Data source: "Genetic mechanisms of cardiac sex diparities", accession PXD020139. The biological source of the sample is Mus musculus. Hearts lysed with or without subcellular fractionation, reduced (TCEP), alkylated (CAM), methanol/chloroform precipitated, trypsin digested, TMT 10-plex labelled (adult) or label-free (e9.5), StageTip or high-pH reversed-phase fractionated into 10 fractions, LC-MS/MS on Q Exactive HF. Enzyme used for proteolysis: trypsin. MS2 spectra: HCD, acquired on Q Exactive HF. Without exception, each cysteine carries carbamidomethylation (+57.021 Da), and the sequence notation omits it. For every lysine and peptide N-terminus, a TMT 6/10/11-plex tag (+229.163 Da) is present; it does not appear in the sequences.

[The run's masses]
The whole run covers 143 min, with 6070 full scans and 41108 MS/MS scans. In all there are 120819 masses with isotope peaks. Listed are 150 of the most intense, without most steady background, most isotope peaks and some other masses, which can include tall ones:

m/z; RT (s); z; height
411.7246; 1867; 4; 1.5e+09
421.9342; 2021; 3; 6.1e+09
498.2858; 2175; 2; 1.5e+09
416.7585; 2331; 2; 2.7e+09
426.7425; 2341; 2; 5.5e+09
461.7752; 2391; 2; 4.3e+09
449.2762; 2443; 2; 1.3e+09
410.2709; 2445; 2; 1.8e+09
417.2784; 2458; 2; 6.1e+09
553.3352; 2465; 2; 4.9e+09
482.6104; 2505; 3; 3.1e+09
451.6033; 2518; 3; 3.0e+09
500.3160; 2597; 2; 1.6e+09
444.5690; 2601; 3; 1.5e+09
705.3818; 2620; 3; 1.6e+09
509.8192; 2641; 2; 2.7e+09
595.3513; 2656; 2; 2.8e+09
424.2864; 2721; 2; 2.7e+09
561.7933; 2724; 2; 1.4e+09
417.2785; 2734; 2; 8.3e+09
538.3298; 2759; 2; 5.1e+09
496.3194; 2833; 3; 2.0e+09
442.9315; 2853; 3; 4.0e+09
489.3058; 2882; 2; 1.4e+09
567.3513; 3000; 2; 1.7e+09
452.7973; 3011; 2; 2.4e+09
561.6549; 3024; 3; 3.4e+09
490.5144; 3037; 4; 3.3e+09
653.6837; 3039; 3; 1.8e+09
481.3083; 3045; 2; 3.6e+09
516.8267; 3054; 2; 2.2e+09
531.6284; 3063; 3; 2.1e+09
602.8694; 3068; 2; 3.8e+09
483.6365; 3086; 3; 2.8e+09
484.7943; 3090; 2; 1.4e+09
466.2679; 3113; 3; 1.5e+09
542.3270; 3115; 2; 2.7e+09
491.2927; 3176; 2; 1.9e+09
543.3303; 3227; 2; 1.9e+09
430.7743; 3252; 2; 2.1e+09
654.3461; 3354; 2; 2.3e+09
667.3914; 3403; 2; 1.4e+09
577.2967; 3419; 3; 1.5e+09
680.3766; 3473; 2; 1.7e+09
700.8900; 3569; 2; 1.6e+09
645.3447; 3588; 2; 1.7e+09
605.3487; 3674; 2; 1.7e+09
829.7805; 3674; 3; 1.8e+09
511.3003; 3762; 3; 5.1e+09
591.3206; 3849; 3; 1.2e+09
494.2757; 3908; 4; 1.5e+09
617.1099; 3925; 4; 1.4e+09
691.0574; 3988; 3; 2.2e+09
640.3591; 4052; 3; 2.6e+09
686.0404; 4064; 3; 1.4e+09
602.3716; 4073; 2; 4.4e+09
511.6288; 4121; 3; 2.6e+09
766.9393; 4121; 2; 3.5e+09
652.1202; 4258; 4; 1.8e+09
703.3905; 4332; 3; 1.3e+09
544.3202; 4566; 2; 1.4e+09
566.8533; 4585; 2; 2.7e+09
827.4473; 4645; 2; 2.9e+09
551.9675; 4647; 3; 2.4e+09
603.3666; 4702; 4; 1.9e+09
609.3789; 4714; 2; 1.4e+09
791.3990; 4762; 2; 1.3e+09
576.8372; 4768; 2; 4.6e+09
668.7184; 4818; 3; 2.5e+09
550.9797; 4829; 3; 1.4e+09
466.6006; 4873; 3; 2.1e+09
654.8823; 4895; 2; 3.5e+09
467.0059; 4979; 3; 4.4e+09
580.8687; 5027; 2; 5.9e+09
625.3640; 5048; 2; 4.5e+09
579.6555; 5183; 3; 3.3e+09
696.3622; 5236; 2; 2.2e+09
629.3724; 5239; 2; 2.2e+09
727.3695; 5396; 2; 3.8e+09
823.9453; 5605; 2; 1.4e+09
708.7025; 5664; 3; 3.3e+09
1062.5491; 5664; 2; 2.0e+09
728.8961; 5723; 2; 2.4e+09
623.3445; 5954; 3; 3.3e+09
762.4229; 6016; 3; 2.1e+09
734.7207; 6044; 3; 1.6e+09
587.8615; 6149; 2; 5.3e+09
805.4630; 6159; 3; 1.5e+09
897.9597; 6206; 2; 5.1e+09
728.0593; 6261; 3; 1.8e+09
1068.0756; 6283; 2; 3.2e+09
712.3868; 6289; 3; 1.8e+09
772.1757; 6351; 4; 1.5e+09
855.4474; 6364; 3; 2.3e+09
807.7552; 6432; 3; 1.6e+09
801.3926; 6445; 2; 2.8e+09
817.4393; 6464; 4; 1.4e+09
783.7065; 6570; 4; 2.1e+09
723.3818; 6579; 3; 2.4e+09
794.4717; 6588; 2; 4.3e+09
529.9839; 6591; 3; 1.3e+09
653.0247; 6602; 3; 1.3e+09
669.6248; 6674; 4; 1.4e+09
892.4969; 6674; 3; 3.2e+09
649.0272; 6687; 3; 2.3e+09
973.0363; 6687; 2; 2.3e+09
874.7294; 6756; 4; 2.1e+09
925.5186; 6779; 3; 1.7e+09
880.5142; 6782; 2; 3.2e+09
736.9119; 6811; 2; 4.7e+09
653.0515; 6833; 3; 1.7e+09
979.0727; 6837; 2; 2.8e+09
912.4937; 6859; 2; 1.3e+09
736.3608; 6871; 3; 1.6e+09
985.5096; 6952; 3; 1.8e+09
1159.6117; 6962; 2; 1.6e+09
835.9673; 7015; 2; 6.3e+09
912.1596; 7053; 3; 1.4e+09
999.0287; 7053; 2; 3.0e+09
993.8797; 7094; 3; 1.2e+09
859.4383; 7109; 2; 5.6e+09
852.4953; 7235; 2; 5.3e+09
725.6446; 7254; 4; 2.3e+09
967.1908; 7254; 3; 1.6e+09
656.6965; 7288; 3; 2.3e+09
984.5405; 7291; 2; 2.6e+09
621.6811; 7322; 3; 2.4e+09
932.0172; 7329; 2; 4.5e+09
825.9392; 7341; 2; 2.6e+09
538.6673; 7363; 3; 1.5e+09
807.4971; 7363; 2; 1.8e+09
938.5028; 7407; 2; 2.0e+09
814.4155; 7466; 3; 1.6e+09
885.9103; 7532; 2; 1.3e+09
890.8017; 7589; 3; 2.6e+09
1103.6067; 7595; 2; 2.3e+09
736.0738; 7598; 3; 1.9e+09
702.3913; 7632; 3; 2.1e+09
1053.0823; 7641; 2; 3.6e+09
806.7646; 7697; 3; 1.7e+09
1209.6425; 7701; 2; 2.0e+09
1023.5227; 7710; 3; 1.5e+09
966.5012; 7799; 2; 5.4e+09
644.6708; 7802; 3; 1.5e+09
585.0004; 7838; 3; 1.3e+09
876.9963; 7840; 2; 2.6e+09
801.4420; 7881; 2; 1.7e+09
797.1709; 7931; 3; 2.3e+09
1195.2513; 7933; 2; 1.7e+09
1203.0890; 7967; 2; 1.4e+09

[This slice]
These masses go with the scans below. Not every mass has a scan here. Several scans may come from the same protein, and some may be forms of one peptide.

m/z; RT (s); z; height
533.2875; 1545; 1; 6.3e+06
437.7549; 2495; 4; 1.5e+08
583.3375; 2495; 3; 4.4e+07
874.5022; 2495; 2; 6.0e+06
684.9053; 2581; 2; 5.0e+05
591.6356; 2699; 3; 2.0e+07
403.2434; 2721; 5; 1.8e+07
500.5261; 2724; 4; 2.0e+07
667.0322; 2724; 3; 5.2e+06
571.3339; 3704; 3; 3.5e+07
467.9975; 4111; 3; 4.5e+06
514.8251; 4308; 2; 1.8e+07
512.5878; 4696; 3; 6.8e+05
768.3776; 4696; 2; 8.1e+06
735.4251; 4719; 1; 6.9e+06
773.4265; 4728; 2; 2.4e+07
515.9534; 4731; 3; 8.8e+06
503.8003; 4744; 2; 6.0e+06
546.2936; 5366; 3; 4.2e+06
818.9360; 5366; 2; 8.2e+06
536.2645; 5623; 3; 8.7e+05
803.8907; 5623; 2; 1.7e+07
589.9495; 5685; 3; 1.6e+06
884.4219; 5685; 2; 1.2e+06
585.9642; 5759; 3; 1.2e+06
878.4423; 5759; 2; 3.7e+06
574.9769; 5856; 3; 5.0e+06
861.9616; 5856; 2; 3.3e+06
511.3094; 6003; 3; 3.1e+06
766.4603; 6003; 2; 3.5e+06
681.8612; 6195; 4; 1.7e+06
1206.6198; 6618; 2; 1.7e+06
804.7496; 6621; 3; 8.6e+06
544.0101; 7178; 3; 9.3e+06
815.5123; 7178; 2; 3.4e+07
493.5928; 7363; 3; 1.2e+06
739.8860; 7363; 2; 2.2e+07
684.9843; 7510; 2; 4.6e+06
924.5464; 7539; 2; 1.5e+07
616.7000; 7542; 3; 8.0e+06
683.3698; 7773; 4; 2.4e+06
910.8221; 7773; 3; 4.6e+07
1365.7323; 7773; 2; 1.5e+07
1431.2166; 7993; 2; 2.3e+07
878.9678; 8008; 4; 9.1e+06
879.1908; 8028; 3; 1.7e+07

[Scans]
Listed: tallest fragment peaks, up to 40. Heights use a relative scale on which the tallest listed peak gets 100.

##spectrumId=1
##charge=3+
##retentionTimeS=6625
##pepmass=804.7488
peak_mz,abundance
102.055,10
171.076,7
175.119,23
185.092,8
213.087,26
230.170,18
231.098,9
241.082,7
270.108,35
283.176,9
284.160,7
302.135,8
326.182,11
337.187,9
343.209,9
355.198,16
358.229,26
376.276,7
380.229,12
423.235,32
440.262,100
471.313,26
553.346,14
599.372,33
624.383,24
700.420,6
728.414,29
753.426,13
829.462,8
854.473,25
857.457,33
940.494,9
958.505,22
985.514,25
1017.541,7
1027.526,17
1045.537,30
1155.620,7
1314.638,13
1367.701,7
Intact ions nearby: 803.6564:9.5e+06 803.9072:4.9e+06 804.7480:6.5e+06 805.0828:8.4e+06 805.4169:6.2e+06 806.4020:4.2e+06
Top hit: QLQEETSPDGIMTEALPPAR [0.99]
Source protein: NADH dehydrogenase [ubiquinone] 1 beta subcomplex subunit 9 (Ndufb9, Q9CQJ8)
What each peak is: 102.06 = immonium E; 175.12 = y1; 185.09 = internal SP; 213.09 = internal PD; 230.17 = cleaved tag; 231.10 = internal ET; 270.11 = internal PDG; 302.14 = internal TEA; 326.18 = y3-NH3; 343.21 = y3; 358.23 = b1; 423.24 = y4-NH3; 440.26 = y4; 471.31 = b2; 553.35 = y5; 599.37 = b3; 624.38 = y6; 700.42 = a4; 728.41 = b4; 753.43 = y7; 829.46 = a5; 854.47 = y8; 857.46 = b5; 940.49 = b6-H2O; 958.51 = b6; 985.51 = y9; 1017.54 = a7; 1027.53 = b7-H2O; 1045.54 = b7; 1155.62 = y11; 1314.64 = b10; 1367.70 = y13

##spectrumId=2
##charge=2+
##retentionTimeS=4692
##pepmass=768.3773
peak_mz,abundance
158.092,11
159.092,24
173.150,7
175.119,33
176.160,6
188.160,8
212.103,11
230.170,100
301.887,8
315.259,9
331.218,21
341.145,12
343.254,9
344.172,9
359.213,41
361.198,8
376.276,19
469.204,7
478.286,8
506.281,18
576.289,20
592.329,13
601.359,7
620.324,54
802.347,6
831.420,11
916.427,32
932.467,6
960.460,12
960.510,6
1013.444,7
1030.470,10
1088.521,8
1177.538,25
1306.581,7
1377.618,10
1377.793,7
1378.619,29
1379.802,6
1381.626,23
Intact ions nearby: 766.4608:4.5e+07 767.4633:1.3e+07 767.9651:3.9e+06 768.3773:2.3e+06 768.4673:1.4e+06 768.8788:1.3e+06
Top hit: EFNPNEQSWR [0.99]
Source protein: DnaJ homolog subfamily A member 4 (Dnaja4, Q9JMC3)
What each peak is: 158.09 = y1-NH3; 159.09 = immonium W; 175.12 = y1; 212.10 = internal NP; 230.17 = cleaved tag; 331.22 = a1; 341.15 = internal PNE; 344.17 = y2-NH3; 359.21 = b1; 361.20 = y2; 469.20 = internal PNEQ; 478.29 = a2; 506.28 = b2; 576.29 = y4; 592.33 = a3; 620.32 = b3; 802.35 = y6-NH3; 831.42 = b5; 916.43 = y7; 932.47 = a6; 960.46 = b6; 1013.44 = y8-NH3; 1030.47 = y8; 1088.52 = b7; 1177.54 = y9

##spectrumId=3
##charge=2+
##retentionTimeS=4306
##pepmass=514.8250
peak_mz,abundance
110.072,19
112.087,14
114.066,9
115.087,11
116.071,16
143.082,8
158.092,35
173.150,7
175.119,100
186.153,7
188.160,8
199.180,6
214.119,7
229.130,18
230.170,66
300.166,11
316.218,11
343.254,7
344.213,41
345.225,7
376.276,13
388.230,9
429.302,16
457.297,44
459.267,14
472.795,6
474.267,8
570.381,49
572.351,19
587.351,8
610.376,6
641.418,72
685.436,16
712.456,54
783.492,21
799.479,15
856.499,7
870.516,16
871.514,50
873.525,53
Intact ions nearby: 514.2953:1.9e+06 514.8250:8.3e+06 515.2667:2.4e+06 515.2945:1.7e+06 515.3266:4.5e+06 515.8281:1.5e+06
Top hit: NLLAAAAR [0.99]
Source protein: Talin-2 (Tln2, Q71LX4)
What each peak is: 112.09 = immonium R-NH3; 115.09 = internal AA-CO; 143.08 = internal AA; 158.09 = y1-NH3; 175.12 = y1; 214.12 = internal AAA; 229.13 = y2-NH3; 230.17 = cleaved tag; 300.17 = y3-NH3; 316.22 = a1; 344.21 = b1; 388.23 = y4; 429.30 = a2; 457.30 = b2; 459.27 = y5; 570.38 = b3; 572.35 = y6; 641.42 = b4; 685.44 = y7; 712.46 = b5; 783.49 = b6

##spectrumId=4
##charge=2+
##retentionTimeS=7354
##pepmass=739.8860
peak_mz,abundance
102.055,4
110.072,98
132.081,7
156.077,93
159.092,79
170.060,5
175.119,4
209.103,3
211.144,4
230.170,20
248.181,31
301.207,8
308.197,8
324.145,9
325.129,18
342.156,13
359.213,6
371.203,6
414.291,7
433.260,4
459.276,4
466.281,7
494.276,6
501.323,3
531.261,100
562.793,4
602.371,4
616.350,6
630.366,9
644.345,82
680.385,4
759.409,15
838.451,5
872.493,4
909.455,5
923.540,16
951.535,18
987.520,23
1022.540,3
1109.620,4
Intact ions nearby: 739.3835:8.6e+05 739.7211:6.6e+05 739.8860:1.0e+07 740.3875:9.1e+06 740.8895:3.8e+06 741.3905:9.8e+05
Top hit: EGDLPPLWWH [0.99]
Source protein: NADH dehydrogenase [ubiquinone] 1 beta subcomplex subunit 9 (Ndufb9, Q9CQJ8)
What each peak is: 102.06 = immonium E; 110.07 = immonium H; 156.08 = y1; 159.09 = immonium W; 211.14 = internal LP; 230.17 = cleaved tag; 308.20 = internal LPP; 324.15 = y2-H2O; 342.16 = y2; 359.21 = b1; 494.28 = internal PPLW; 531.26 = b3; 616.35 = a4; 644.35 = b4; 838.45 = b6; 923.54 = a7; 951.54 = b7

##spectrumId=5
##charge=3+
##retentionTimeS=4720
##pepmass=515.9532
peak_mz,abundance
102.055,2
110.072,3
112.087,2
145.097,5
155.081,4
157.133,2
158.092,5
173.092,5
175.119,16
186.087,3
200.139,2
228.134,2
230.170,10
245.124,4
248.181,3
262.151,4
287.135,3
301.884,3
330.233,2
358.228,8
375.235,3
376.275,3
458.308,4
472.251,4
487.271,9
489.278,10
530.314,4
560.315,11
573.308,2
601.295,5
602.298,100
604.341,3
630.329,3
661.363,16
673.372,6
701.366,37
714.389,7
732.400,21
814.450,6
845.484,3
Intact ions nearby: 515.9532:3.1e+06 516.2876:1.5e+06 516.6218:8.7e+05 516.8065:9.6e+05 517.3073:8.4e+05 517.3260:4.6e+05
Top hit: QEDVIATANLSR [0.99]
Source protein: Talin-2 (Tln2, Q71LX4) (or a close relative)
What each peak is: 102.06 = immonium E; 112.09 = immonium R-NH3; 145.10 = internal AT-CO; 155.08 = internal AT-H2O; 158.09 = y1-NH3; 173.09 = internal AT; 175.12 = y1; 186.09 = internal AN; 200.14 = internal NL-CO; 228.13 = internal NL; 230.17 = cleaved tag; 245.12 = y2-NH3; 262.15 = y2; 287.14 = internal TAN; 330.23 = a1; 358.23 = b1; 375.24 = y3; 472.25 = y4-NH3; 487.27 = b2; 489.28 = y4; 560.32 = y5; 602.30 = b3; 661.36 = y6; 673.37 = a4; 701.37 = b4; 714.39 = y7-H2O; 732.40 = y7; 814.45 = b5; 845.48 = y8

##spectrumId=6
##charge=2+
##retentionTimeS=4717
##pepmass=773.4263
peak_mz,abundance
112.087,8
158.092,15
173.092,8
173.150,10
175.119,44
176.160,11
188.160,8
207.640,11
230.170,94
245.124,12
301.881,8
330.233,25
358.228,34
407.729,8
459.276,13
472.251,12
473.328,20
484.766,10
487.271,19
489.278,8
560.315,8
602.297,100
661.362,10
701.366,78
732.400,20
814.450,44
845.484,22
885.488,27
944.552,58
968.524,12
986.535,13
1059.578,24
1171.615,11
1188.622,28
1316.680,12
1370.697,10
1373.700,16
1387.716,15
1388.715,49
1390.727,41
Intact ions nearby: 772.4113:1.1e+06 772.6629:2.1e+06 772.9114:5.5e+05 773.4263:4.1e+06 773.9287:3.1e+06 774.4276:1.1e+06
Same neutral mass as scan 5, at another charge and at about the same time. Shared peaks include that scan's b4, b5, y1, y4, y5, y6, y7 and y8.
Top hit: QEDVIATANLSR [0.99]
Source protein: Talin-2 (Tln2, Q71LX4) (or a close relative)
What each peak is: 112.09 = immonium R-NH3; 158.09 = y1-NH3; 173.09 = internal AT; 175.12 = y1; 230.17 = cleaved tag; 245.12 = y2-NH3; 330.23 = a1; 358.23 = b1; 459.28 = a2; 472.25 = y4-NH3; 487.27 = b2; 489.28 = y4; 560.32 = y5; 602.30 = b3; 661.36 = y6; 701.37 = b4; 732.40 = y7; 814.45 = b5; 845.48 = y8; 885.49 = b6; 944.55 = y9; 968.52 = b7-H2O; 986.54 = b7; 1059.58 = y10; 1171.62 = b9; 1188.62 = y11

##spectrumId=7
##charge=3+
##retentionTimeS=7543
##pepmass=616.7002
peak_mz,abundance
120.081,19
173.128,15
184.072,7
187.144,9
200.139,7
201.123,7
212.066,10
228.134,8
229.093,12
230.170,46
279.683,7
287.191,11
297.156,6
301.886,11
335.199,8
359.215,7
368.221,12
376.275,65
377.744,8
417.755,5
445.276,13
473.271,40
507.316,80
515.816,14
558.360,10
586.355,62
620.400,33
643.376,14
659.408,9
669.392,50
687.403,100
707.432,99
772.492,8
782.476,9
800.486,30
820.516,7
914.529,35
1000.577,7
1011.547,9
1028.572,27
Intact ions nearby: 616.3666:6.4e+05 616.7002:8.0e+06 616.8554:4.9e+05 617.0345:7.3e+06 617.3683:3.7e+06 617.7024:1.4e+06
Top hit: GWLTINNISLMK [0.99]
Source protein: Dynamin-2 (Dnm2, P39054)
What each peak is: 173.13 = internal IS-CO; 200.14 = internal IN-CO; 201.12 = internal IS; 228.13 = internal IN; 229.09 = internal NN; 230.17 = cleaved tag; 287.19 = b1; 376.28 = y1; 445.28 = a2; 473.27 = b2; 507.32 = y2; 558.36 = a3; 586.36 = b3; 620.40 = y3; 659.41 = a4; 669.39 = b4-H2O; 687.40 = b4; 707.43 = y4; 772.49 = a5; 782.48 = b5-H2O; 800.49 = b5; 820.52 = y5; 914.53 = b6; 1000.58 = a7; 1011.55 = b7-NH3; 1028.57 = b7

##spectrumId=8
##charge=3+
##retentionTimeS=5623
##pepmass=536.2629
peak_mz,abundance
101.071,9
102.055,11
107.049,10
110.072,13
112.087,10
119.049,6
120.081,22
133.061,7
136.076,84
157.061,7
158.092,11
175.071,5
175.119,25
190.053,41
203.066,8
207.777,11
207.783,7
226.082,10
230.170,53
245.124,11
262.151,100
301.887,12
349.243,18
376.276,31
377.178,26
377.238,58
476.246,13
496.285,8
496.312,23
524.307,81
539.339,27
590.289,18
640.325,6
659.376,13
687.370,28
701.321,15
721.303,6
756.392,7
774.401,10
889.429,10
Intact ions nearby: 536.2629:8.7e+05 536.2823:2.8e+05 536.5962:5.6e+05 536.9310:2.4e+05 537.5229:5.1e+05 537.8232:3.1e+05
Top hit: FFYSDQNVDSR [0.99]
Source protein: Talin-2 (Tln2, Q71LX4) (or a close relative)
What each peak is: 101.07 = immonium Q; 112.09 = immonium R-NH3; 120.08 = immonium F; 136.08 = immonium Y; 158.09 = y1-NH3; 175.07 = internal SD-CO; 175.12 = y1; 203.07 = internal SD; 230.17 = cleaved tag; 245.12 = y2-NH3; 262.15 = y2; 349.24 = a1; 377.18 = y3; 377.24 = b1; 476.25 = y4; 496.31 = a2; 524.31 = b2; 590.29 = y5; 659.38 = a3; 687.37 = b3; 701.32 = y6-NH3; 756.39 = b4-H2O; 774.40 = b4; 889.43 = b5

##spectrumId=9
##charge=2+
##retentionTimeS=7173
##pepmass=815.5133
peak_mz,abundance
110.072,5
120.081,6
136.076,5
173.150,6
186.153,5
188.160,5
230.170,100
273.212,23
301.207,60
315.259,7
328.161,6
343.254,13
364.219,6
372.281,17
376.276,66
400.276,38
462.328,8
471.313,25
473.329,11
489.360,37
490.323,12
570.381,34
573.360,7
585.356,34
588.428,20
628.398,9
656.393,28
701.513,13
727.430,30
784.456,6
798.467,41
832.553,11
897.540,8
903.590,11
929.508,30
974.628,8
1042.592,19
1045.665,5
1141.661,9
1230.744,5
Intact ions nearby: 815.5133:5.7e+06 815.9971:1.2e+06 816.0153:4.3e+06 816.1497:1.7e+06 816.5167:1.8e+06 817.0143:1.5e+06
Top hit: AVANAAAMLVLK [0.99]
Source protein: Talin-2 (Tln2, Q71LX4)
What each peak is: 230.17 = cleaved tag; 273.21 = a1; 301.21 = b1; 328.16 = internal ANAA; 372.28 = a2; 376.28 = y1; 400.28 = b2; 471.31 = b3; 489.36 = y2; 585.36 = b4; 588.43 = y3; 628.40 = a5; 656.39 = b5; 701.51 = y4; 727.43 = b6; 798.47 = b7; 832.55 = y5; 903.59 = y6; 929.51 = b8; 974.63 = y7; 1042.59 = b9; 1045.67 = y8; 1141.66 = b10; 1230.74 = y10

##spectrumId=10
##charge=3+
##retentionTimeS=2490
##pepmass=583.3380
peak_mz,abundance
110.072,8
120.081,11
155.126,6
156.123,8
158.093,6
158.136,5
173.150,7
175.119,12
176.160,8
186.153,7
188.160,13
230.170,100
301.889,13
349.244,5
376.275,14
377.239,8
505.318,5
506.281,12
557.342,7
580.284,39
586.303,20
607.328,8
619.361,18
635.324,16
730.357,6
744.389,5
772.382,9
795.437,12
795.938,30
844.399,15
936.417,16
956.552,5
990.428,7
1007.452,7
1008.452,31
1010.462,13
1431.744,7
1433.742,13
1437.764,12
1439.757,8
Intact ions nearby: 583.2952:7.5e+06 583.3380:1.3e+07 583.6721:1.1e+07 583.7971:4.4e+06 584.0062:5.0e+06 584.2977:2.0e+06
Top hit: FEEHKNEK [0.99]
Source protein: NADH dehydrogenase [ubiquinone] 1 beta subcomplex subunit 9 (Ndufb9, Q9CQJ8)
What each peak is: 110.07 = immonium H; 120.08 = immonium F; 230.17 = cleaved tag; 349.24 = a1; 376.28 = y1; 377.24 = b1; 505.32 = y2; 506.28 = b2; 557.34 = y5(2+); 607.33 = a3; 619.36 = y3; 635.32 = b3; 744.39 = a4; 772.38 = b4

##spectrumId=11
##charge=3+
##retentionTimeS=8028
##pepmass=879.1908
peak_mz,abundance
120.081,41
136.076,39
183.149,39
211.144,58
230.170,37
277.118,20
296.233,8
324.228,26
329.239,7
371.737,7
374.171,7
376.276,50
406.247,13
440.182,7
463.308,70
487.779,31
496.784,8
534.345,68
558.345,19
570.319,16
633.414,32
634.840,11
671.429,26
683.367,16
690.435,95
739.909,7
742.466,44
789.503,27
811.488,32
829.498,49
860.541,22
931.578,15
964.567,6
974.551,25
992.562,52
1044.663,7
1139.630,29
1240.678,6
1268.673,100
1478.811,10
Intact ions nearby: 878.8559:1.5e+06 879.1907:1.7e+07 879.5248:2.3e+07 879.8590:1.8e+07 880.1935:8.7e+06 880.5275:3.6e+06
Top hit: VTQLASYFEPLILAAVGVASK [0.99]
Source protein: Talin-2 (Tln2, Q71LX4)
What each peak is: 120.08 = immonium F; 136.08 = immonium Y; 183.15 = internal PL-CO; 211.14 = internal PL; 230.17 = cleaved tag; 277.12 = internal FE; 324.23 = internal PLI; 329.24 = b1; 374.17 = internal FEP; 376.28 = y1; 440.18 = internal YFE; 463.31 = y2; 534.35 = y3; 558.35 = b3; 633.41 = y4; 671.43 = b4; 690.44 = y5; 742.47 = b5; 789.50 = y6; 811.49 = b6-H2O; 829.50 = b6; 860.54 = y7; 931.58 = y8; 964.57 = a7; 974.55 = b7-H2O; 992.56 = b7; 1044.66 = y9; 1139.63 = b8; 1240.68 = a9; 1268.67 = b9; 1478.81 = b11

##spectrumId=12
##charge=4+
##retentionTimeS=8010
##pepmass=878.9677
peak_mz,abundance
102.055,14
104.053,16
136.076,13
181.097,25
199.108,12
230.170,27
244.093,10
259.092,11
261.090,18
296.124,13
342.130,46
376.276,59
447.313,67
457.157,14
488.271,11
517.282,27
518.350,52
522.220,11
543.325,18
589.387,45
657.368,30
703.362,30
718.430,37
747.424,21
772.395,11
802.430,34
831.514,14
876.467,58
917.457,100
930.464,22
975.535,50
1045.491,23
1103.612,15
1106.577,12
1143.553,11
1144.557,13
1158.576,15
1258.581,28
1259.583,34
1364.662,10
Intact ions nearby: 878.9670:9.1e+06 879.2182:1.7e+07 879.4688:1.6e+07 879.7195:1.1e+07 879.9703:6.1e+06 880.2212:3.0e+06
Top hit: GTEWVDPEDPTVIAETELLGAAASIEAAAK [0.90]
Source protein: Talin-2 (Tln2, Q71LX4)
What each peak is: 102.06 = immonium E; 181.10 = internal PT-H2O; 199.11 = internal PT; 230.17 = cleaved tag; 342.13 = internal DPE; 376.28 = y1; 447.31 = y2; 457.16 = internal DPED; 517.28 = b3; 518.35 = y3; 589.39 = y4; 703.36 = b4; 718.43 = y5; 802.43 = b5; 831.51 = y6; 917.46 = b6; 1143.55 = b8; 1144.56 = b8 iso1; 1258.58 = b9; 1259.58 = b9 iso1

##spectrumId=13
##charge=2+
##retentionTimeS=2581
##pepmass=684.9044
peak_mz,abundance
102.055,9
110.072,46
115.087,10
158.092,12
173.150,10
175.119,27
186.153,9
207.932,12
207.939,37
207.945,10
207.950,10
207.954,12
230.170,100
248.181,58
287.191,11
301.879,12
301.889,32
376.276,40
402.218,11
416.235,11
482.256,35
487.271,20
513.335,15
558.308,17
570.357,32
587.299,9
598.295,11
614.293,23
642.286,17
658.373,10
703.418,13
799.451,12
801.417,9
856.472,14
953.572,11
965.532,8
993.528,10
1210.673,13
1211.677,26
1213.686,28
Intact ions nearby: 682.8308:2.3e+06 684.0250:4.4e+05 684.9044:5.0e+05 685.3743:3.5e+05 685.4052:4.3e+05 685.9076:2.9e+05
Top hit: GEAAQLGHK [0.99]
Source protein: Talin-2 (Tln2, Q71LX4)
What each peak is: 102.06 = immonium E; 110.07 = immonium H; 230.17 = cleaved tag; 287.19 = b1; 376.28 = y1; 416.24 = b2; 487.27 = b3; 513.34 = y2; 558.31 = b4; 570.36 = y3; 799.45 = b6; 856.47 = b7; 953.57 = y7; 965.53 = a8; 993.53 = b8

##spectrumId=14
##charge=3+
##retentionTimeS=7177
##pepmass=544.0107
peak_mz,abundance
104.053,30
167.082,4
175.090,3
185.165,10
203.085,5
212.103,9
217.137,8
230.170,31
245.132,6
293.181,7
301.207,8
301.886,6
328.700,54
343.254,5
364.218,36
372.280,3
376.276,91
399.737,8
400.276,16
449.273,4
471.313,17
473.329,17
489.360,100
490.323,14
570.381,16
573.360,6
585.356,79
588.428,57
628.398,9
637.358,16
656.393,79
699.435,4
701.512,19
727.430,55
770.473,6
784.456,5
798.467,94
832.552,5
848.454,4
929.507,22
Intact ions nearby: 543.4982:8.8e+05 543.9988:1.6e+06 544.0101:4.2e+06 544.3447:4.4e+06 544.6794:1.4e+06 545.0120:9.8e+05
Same neutral mass as scan 9, in a different charge state and at about the same time. Recurring here: that scan's b6, b7, b8, y1, y2, y3, y4 and y5.
Top hit: AVANAAAMLVLK [0.99]
Source protein: Talin-2 (Tln2, Q71LX4)
What each peak is: 104.05 = immonium M; 175.09 = internal AM-CO; 203.09 = internal AM; 217.14 = internal ML-CO; 230.17 = cleaved tag; 245.13 = internal ML; 301.21 = b1; 372.28 = a2; 376.28 = y1; 400.28 = b2; 471.31 = b3; 489.36 = y2; 585.36 = b4; 588.43 = y3; 628.40 = a5; 656.39 = b5; 699.44 = a6; 701.51 = y4; 727.43 = b6; 770.47 = a7; 798.47 = b7; 832.55 = y5; 929.51 = b8

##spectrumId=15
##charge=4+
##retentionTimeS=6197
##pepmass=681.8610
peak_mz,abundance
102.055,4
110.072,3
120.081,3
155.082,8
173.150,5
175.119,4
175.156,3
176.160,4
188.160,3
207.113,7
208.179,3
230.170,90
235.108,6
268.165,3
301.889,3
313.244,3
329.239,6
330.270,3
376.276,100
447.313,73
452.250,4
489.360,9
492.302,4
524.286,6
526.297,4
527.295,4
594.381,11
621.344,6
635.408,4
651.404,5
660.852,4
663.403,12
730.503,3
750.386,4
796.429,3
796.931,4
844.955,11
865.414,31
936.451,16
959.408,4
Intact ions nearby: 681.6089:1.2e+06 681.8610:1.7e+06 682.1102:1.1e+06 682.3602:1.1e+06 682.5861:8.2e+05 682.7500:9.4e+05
Top hit: none found

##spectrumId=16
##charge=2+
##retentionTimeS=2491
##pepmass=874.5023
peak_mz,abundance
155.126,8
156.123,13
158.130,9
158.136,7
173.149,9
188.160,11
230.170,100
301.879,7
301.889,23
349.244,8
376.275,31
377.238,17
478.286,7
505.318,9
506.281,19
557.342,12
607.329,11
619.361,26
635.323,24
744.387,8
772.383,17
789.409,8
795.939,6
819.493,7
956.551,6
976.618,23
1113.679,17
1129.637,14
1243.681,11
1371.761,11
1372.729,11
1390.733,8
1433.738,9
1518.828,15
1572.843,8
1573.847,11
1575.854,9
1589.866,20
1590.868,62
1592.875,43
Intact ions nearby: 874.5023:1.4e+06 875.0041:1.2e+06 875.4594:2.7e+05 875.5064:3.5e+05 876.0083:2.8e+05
The same neutral mass as scan 10, at another charge and at about the same time. Recurring here: scan 10's b1, b2, b3, b4, y1, y2, y3 and y5(2+).
Top hit: FEEHKNEK [0.99]
Source protein: NADH dehydrogenase [ubiquinone] 1 beta subcomplex subunit 9 (Ndufb9, Q9CQJ8)
What each peak is: 230.17 = cleaved tag; 349.24 = a1; 376.28 = y1; 377.24 = b1; 478.29 = a2; 505.32 = y2; 506.28 = b2; 557.34 = y5(2+); 607.33 = a3; 619.36 = y3; 635.32 = b3; 744.39 = a4; 772.38 = b4; 976.62 = y4; 1113.68 = y5; 1129.64 = b5; 1243.68 = b6; 1371.76 = y7; 1372.73 = b7

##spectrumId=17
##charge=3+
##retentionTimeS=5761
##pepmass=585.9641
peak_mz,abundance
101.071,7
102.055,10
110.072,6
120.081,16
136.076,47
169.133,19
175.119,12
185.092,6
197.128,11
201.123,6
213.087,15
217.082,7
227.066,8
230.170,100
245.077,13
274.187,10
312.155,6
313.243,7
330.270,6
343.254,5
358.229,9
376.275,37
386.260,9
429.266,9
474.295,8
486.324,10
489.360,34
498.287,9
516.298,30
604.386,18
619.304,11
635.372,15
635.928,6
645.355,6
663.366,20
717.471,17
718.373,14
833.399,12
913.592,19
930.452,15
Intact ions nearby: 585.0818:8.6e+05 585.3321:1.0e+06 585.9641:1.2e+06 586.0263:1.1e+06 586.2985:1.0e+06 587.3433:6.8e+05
Top hit: QASFYPDVSEEVR [0.99]
Source protein: Talin-2 (Tln2, Q71LX4)
What each peak is: 101.07 = immonium Q; 102.06 = immonium E; 120.08 = immonium F; 136.08 = immonium Y; 175.12 = y1; 230.17 = cleaved tag; 274.19 = y2; 312.16 = internal PDV; 358.23 = b1; 429.27 = b2; 498.29 = b3-H2O; 516.30 = b3; 619.30 = y5; 635.37 = a4; 645.36 = b4-H2O; 663.37 = b4; 718.37 = y6; 833.40 = y7; 930.45 = y8

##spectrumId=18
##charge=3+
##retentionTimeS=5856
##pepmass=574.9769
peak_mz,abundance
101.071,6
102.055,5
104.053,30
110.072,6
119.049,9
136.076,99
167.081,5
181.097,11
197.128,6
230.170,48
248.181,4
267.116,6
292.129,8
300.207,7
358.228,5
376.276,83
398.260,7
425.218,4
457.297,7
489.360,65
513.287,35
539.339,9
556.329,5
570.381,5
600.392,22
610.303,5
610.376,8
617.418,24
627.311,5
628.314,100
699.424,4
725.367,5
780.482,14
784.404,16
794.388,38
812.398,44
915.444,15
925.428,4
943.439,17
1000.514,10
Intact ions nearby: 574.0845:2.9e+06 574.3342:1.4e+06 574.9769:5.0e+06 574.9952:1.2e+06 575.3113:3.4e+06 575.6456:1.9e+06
Top hit: PADDPSMYQLK [0.99]
Source protein: Talin-2 (Tln2, Q71LX4)
What each peak is: 101.07 = immonium Q; 104.05 = immonium M; 136.08 = immonium Y; 230.17 = cleaved tag; 292.13 = internal YQ; 376.28 = y1; 398.26 = b2; 489.36 = y2; 513.29 = b3; 600.39 = y3-NH3; 610.30 = b4-H2O; 617.42 = y3; 628.31 = b4; 725.37 = b5; 780.48 = y4; 784.40 = a6; 794.39 = b6-H2O; 812.40 = b6; 915.44 = a7; 925.43 = b7-H2O; 943.44 = b7

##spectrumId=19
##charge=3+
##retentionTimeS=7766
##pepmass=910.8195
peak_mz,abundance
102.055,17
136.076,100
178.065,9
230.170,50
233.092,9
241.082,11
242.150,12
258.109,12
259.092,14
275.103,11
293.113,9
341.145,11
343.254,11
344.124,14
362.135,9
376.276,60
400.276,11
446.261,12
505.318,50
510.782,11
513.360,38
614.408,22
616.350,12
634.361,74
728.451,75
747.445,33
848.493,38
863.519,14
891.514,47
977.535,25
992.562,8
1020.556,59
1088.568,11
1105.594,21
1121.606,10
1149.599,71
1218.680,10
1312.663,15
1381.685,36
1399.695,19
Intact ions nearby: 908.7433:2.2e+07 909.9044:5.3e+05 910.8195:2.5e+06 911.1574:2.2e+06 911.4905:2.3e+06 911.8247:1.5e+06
Top hit: IGITNYEEYSLIQETIEEK [0.99]
Source protein: Talin-2 (Tln2, Q71LX4)
What each peak is: 102.06 = immonium E; 136.08 = immonium Y; 230.17 = cleaved tag; 241.08 = internal EE-H2O; 242.15 = internal IQ; 258.11 = internal QE; 259.09 = internal EE; 275.10 = internal YE-H2O; 293.11 = internal YE; 343.25 = b1; 376.28 = y1; 400.28 = b2; 505.32 = y2; 513.36 = b3; 614.41 = b4; 616.35 = y3-H2O; 634.36 = y3; 728.45 = b5; 747.45 = y4; 848.49 = y5; 863.52 = a6; 891.51 = b6; 977.54 = y6; 992.56 = a7; 1020.56 = b7; 1088.57 = y7-NH3; 1105.59 = y7; 1121.61 = a8; 1149.60 = b8; 1218.68 = y8; 1312.66 = b9; 1381.69 = b10-H2O; 1399.70 = b10

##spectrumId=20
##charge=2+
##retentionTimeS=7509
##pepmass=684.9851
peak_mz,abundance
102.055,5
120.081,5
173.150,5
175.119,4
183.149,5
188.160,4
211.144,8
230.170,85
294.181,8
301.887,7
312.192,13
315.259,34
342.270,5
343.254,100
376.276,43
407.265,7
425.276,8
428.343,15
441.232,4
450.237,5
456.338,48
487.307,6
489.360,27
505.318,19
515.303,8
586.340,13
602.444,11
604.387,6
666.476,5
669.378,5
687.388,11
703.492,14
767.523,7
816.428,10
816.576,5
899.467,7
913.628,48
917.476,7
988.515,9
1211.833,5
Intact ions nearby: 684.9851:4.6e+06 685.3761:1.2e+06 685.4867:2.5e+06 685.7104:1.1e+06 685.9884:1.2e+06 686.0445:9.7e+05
Top hit: LIPLTIIK [0.99]
Source protein: ABI family member 3 binding protein (Abi3bp, A0A338P6S8)
What each peak is: 183.15 = internal IP-CO; 211.14 = internal IP; 230.17 = cleaved tag; 294.18 = internal PLT-H2O; 312.19 = internal PLT; 315.26 = a1; 343.25 = b1; 376.28 = y1; 425.28 = internal IPLT; 428.34 = a2; 456.34 = b2; 489.36 = y2; 602.44 = y3; 666.48 = b4; 703.49 = y4; 767.52 = b5; 816.58 = y5; 913.63 = y6

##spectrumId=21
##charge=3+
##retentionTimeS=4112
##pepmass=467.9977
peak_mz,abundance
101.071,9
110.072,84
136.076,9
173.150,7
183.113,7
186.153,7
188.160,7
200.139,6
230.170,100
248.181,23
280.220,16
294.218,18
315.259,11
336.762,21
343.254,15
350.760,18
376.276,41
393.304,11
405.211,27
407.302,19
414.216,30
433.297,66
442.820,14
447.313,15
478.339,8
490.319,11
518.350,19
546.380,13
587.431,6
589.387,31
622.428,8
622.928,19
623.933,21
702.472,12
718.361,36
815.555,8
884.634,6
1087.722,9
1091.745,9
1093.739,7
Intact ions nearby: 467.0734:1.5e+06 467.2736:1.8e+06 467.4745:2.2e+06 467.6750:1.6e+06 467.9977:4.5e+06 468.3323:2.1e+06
Top hit: KLLAAAK [0.80] / KILAAAK [0.20]
Source protein: Talin-2 (Tln2, Q71LX4) (or a close relative)
What each peak is (top candidate): 230.17 = cleaved tag; 294.22 = b1(2+); 350.76 = b2(2+); 376.28 = y1; 407.30 = b3(2+); 442.82 = b4(2+); 447.31 = y2; 478.34 = b5(2+); 518.35 = y3; 587.43 = b1; 589.39 = y4; 702.47 = y5; 815.56 = y6; 884.63 = b4

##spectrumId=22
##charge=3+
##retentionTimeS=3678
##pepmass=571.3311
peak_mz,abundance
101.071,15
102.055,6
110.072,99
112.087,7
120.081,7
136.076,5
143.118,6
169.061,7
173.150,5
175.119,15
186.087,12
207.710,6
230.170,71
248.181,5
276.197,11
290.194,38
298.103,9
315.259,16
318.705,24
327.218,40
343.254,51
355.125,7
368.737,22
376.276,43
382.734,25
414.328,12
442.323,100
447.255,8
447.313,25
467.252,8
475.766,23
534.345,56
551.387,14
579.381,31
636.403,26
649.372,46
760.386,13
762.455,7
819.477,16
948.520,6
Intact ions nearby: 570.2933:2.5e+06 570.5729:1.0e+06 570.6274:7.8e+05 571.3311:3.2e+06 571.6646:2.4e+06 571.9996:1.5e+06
Top hit: LVHGQEGLDSAK [0.99]
Source protein: Tyrosine--tRNA ligase, mitochondrial (Yars2, Q8BYL4)
What each peak is: 101.07 = immonium Q; 102.06 = immonium E; 110.07 = immonium H; 186.09 = internal GQ; 230.17 = cleaved tag; 290.19 = b3(2+); 315.26 = a1; 318.71 = b4(2+); 343.25 = b1; 376.28 = y1; 382.73 = b5(2+); 414.33 = a2; 442.32 = b2; 447.26 = b6(2+); 447.31 = y2; 467.25 = b7-NH3(2+); 475.77 = b7(2+); 534.35 = y3; 551.39 = a3; 579.38 = b3; 636.40 = b4; 649.37 = y4; 762.46 = y5; 819.48 = y6; 948.52 = y7

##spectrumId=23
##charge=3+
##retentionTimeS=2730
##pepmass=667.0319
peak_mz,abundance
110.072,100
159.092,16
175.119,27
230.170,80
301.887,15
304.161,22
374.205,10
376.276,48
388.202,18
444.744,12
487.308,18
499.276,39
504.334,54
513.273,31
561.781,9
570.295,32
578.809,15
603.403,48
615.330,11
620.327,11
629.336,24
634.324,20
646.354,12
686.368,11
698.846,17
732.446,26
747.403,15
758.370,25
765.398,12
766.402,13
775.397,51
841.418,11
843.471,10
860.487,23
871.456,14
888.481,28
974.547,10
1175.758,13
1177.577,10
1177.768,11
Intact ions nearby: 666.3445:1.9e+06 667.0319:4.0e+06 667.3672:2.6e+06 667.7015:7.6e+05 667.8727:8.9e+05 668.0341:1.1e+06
Top hit: RMEELHNQEVQK [0.99]
Source protein: Non-POU domain-containing octamer-binding protein (Nono, Q99K48)
What each peak is: 110.07 = immonium H; 230.17 = cleaved tag; 376.28 = y1; 388.20 = b4(2+); 444.74 = b5(2+); 487.31 = y2-NH3; 504.33 = y2; 513.27 = b6(2+); 561.78 = b7-NH3(2+); 570.30 = b7(2+); 603.40 = y3; 634.32 = b8(2+); 646.35 = b3; 698.85 = b9(2+); 732.45 = y4; 747.40 = a4; 758.37 = b4-NH3; 775.40 = b4; 843.47 = y5-NH3; 860.49 = a5; 871.46 = b5-NH3; 888.48 = b5; 974.55 = y6

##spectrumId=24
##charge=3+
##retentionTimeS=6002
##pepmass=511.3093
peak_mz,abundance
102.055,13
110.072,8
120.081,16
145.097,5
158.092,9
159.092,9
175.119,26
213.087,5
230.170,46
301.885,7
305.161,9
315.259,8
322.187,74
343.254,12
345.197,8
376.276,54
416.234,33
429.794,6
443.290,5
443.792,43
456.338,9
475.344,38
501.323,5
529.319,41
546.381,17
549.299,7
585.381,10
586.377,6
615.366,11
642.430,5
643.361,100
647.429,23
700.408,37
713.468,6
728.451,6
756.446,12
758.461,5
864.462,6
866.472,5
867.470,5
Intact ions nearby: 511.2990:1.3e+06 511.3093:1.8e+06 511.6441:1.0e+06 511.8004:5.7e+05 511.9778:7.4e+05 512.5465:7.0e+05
Top hit: DALNIETAVK [0.99]
Source protein: Annexin A2 (Anxa2, P07356)
What each peak is: 102.06 = immonium E; 230.17 = cleaved tag; 345.20 = b1; 376.28 = y1; 416.23 = b2; 475.34 = y2; 501.32 = a3; 529.32 = b3; 546.38 = y3; 615.37 = a4; 643.36 = b4; 647.43 = y4; 728.45 = a5; 756.45 = b5; 758.46 = y5-H2O; 867.47 = b6-H2O

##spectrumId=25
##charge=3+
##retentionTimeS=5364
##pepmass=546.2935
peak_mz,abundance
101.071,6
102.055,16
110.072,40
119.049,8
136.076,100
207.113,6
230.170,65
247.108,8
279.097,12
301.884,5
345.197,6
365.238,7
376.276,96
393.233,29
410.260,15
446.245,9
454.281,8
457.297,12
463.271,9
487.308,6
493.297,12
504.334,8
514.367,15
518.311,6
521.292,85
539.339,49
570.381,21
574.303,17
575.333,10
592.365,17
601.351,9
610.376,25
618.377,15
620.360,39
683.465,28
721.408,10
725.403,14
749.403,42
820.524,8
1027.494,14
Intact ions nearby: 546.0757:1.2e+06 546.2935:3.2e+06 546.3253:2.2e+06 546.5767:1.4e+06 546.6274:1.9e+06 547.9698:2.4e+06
Top hit: YQVEYDAYK [0.99]
Source protein: Transmembrane protein 11, mitochondrial (Tmem11, Q8BK08)
What each peak is: 101.07 = immonium Q; 102.06 = immonium E; 136.08 = immonium Y; 230.17 = cleaved tag; 279.10 = internal YD; 365.24 = a1; 376.28 = y1; 393.23 = b1; 493.30 = a2; 521.29 = b2; 539.34 = y2; 592.37 = a3; 610.38 = y3; 620.36 = b3; 721.41 = a4; 725.40 = y4; 749.40 = b4; 1027.49 = b6
Probably co-isolated: VQLLHSQNTSLINQK (4+), giving 457.30 = b2; 504.33 = y2; 570.38 = b3; 618.38 = y3; 683.47 = b4; 820.52 = b5

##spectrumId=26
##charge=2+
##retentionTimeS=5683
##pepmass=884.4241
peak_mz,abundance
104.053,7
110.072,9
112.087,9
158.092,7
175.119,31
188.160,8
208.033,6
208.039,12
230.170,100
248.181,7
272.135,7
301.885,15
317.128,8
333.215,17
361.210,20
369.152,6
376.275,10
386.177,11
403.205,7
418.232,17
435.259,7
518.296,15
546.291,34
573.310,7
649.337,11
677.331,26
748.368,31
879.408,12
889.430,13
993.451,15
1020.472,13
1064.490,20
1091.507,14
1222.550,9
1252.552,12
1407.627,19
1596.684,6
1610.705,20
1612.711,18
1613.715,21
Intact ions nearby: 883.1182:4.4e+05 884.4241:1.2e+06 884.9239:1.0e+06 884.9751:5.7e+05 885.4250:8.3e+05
Top hit: MGQMAMGGAMGINNR [0.99]
Source protein: Non-POU domain-containing octamer-binding protein (Nono, Q99K48)
What each peak is: 104.05 = immonium M; 112.09 = immonium R-NH3; 158.09 = y1-NH3; 175.12 = y1; 230.17 = cleaved tag; 272.14 = y2-NH3; 317.13 = internal GQM; 333.22 = a1; 361.21 = b1; 386.18 = y3-NH3; 403.21 = y3; 418.23 = b2; 518.30 = a3; 546.29 = b3; 573.31 = y5; 649.34 = a4; 677.33 = b4; 748.37 = b5; 879.41 = b6; 889.43 = y9; 993.45 = b8; 1020.47 = y10; 1064.49 = b9; 1091.51 = y11; 1222.55 = y12; 1252.55 = b11; 1407.63 = y14

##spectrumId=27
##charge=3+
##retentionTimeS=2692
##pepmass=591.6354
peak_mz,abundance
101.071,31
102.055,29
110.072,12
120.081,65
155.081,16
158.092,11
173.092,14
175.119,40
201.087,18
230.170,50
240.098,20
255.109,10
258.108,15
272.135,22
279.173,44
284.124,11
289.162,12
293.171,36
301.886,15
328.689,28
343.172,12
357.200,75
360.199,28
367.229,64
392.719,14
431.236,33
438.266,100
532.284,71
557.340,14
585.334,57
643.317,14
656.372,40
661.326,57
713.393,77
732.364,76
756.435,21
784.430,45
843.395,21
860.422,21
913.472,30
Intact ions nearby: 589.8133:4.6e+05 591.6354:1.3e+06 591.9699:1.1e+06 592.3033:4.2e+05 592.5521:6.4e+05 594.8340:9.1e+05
Top hit: TVEPM(ox)GEM(ox)FNK [0.40] / other [0.60]
Source protein: Apolipoprotein A-IV (Apoa4, P06728), if the peptide is right
What each peak is: 102.06 = immonium E; 120.08 = immonium F; 230.17 = cleaved tag; 392.72 = y4(2+); 784.43 = y4; 913.47 = y5

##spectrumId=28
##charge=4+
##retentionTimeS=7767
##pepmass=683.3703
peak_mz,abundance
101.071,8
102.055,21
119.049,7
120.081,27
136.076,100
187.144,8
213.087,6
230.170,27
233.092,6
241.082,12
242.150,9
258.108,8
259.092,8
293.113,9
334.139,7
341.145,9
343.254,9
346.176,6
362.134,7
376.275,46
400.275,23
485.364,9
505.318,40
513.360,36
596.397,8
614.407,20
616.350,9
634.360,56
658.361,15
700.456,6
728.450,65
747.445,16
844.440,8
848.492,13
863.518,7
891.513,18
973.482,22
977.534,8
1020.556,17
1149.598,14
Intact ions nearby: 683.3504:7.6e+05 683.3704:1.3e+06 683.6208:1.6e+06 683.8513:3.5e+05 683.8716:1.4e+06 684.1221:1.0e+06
The same neutral mass as scan 19, at another charge and at about the same time. The peaks in common include that scan's b7, b8, y1, y2, y3, y4, y5 and y6.
Top hit: IGITNYEEYSLIQETIEEK [0.99]
Source protein: Talin-2 (Tln2, Q71LX4)
What each peak is: 101.07 = immonium Q; 102.06 = immonium E; 136.08 = immonium Y; 230.17 = cleaved tag; 241.08 = internal EE-H2O; 242.15 = internal IQ; 258.11 = internal QE; 259.09 = internal EE; 293.11 = internal YE; 343.25 = b1; 376.28 = y1; 400.28 = b2; 485.36 = a3; 505.32 = y2; 513.36 = b3; 596.40 = b4-H2O; 614.41 = b4; 616.35 = y3-H2O; 634.36 = y3; 700.46 = a5; 728.45 = b5; 747.45 = y4; 848.49 = y5; 863.52 = a6; 891.51 = b6; 977.53 = y6; 1020.56 = b7; 1149.60 = b8

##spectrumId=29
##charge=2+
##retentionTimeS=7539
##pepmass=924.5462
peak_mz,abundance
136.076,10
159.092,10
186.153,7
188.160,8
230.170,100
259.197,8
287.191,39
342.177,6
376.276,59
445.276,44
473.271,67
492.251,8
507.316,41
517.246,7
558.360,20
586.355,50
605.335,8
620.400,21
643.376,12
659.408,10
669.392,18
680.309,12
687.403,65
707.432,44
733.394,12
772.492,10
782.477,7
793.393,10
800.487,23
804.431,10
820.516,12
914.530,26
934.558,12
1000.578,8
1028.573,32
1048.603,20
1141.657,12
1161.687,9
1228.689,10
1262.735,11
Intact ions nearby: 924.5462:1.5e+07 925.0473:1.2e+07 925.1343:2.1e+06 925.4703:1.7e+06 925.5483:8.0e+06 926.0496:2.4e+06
Same neutral mass as scan 7, in a different charge state and at about the same time. Recurring here: scan 7's b5, b6, b7, y1, y2, y3, y4 and y5.
Top hit: GWLTINNISLMK [0.99]
Source protein: Dynamin-2 (Dnm2, P39054)
What each peak is: 159.09 = immonium W; 230.17 = cleaved tag; 259.20 = a1; 287.19 = b1; 342.18 = internal INN; 376.28 = y1; 445.28 = a2; 473.27 = b2; 507.32 = y2; 558.36 = a3; 586.36 = b3; 620.40 = y3; 659.41 = a4; 669.39 = b4-H2O; 687.40 = b4; 707.43 = y4; 772.49 = a5; 782.48 = b5-H2O; 800.49 = b5; 820.52 = y5; 914.53 = b6; 934.56 = y6; 1000.58 = a7; 1028.57 = b7; 1048.60 = y7; 1141.66 = b8; 1161.69 = y8; 1228.69 = b9; 1262.74 = y9

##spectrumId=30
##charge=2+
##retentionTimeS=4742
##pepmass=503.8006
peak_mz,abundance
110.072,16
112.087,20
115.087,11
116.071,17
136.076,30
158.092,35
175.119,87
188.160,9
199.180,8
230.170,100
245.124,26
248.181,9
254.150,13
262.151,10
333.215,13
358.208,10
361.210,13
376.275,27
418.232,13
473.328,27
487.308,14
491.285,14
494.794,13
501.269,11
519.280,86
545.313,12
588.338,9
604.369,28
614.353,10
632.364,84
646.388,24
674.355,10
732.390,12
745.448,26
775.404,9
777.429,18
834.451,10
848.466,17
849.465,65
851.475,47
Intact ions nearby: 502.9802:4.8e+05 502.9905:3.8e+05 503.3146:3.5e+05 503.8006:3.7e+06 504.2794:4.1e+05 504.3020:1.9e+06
Top hit: MGTLLSR [0.99]
Source protein: Tyrosine--tRNA ligase, mitochondrial (Yars2, Q8BYL4)
What each peak is: 112.09 = immonium R-NH3; 158.09 = y1-NH3; 175.12 = y1; 230.17 = cleaved tag; 245.12 = y2-NH3; 262.15 = y2; 333.22 = a1; 358.21 = y3-NH3; 361.21 = b1; 418.23 = b2; 491.29 = a3; 494.79 = precursor-H2O(2+); 501.27 = b3-H2O; 519.28 = b3; 604.37 = a4; 614.35 = b4-H2O; 632.36 = b4; 646.39 = y6; 745.45 = b5

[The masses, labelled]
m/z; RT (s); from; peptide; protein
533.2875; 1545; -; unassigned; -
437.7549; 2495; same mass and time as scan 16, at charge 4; FEEHKNEK; Ndufb9
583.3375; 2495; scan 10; FEEHKNEK; Ndufb9
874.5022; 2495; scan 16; FEEHKNEK; Ndufb9
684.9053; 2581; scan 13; GEAAQLGHK; Tln2
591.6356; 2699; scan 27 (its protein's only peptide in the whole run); TVEPM(ox)GEM(ox)FNK (only a guess); Apoa4, if the peptide is right (rests on one peptide)
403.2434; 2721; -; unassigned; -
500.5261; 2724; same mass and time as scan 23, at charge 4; RMEELHNQEVQK; Nono
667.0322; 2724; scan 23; RMEELHNQEVQK; Nono
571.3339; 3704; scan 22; LVHGQEGLDSAK; Yars2
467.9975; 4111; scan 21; KLLAAAK (I or L uncertain); Tln2 (or a close relative)
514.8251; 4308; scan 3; NLLAAAAR; Tln2
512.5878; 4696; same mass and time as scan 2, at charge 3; EFNPNEQSWR; Dnaja4
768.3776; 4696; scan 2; EFNPNEQSWR; Dnaja4
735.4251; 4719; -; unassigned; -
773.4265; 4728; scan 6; QEDVIATANLSR; Tln2 (or a close relative)
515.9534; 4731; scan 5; QEDVIATANLSR; Tln2 (or a close relative)
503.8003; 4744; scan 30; MGTLLSR; Yars2
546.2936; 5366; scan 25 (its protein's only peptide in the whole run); YQVEYDAYK; Tmem11 (rests on one peptide)
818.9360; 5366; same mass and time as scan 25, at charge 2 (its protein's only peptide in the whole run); YQVEYDAYK; Tmem11 (rests on one peptide)
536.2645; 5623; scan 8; FFYSDQNVDSR; Tln2 (or a close relative)
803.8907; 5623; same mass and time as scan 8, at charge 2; FFYSDQNVDSR; Tln2 (or a close relative)
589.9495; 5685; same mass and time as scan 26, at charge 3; MGQMAMGGAMGINNR; Nono
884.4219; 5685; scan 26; MGQMAMGGAMGINNR; Nono
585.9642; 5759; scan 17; QASFYPDVSEEVR; Tln2
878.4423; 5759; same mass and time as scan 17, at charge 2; QASFYPDVSEEVR; Tln2
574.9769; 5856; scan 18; PADDPSMYQLK; Tln2
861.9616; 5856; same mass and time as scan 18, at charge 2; PADDPSMYQLK; Tln2
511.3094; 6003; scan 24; DALNIETAVK; Anxa2
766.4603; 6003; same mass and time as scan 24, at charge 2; DALNIETAVK; Anxa2
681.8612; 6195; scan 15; unassigned; -
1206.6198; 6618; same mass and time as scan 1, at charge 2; QLQEETSPDGIMTEALPPAR; Ndufb9
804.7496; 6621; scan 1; QLQEETSPDGIMTEALPPAR; Ndufb9
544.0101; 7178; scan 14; AVANAAAMLVLK; Tln2
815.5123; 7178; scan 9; AVANAAAMLVLK; Tln2
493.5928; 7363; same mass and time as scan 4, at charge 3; EGDLPPLWWH; Ndufb9
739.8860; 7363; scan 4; EGDLPPLWWH; Ndufb9
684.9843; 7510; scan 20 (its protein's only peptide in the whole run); LIPLTIIK; Abi3bp (rests on one peptide)
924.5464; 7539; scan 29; GWLTINNISLMK; Dnm2
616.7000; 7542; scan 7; GWLTINNISLMK; Dnm2
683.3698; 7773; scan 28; IGITNYEEYSLIQETIEEK; Tln2
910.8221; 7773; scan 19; IGITNYEEYSLIQETIEEK; Tln2
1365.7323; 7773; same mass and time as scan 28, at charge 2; IGITNYEEYSLIQETIEEK; Tln2
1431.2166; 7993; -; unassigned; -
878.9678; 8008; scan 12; GTEWVDPEDPTVIAETELLGAAASIEAAAK; Tln2
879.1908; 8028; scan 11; VTQLASYFEPLILAAVGVASK; Tln2

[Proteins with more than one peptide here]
- Scans 1, 4, 10 and 16: 3 peptides of NADH dehydrogenase [ubiquinone] 1 beta subcomplex subunit 9 (Ndufb9, Q9CQJ8). These scans cover residues 48-55, 139-158 and 160-169 of its 179 residues.
- Scans 3, 5, 6, 8, 9, 11, 12, 13, 14, 17, 18, 19, 21 and 28: 11 peptides of Talin-2 (Tln2, Q71LX4). These scans cover residues 121-139, 199-209, 678-689, 859-865, 1336-1343, 1725-1754, 2017-2027, 2110-2121, 2133-2145 and 2204-2233 of its 2375 residues. 3 of the peptides could also come from a close relative.
- Scans 22 and 30: 2 peptides of Tyrosine--tRNA ligase, mitochondrial (Yars2, Q8BYL4). These scans cover residues 190-196 and 351-362 of its 472 residues.
- Scans 23 and 26: 2 peptides of Non-POU domain-containing octamer-binding protein (Nono, Q99K48). These scans cover residues 327-338 and 386-400 of its 473 residues.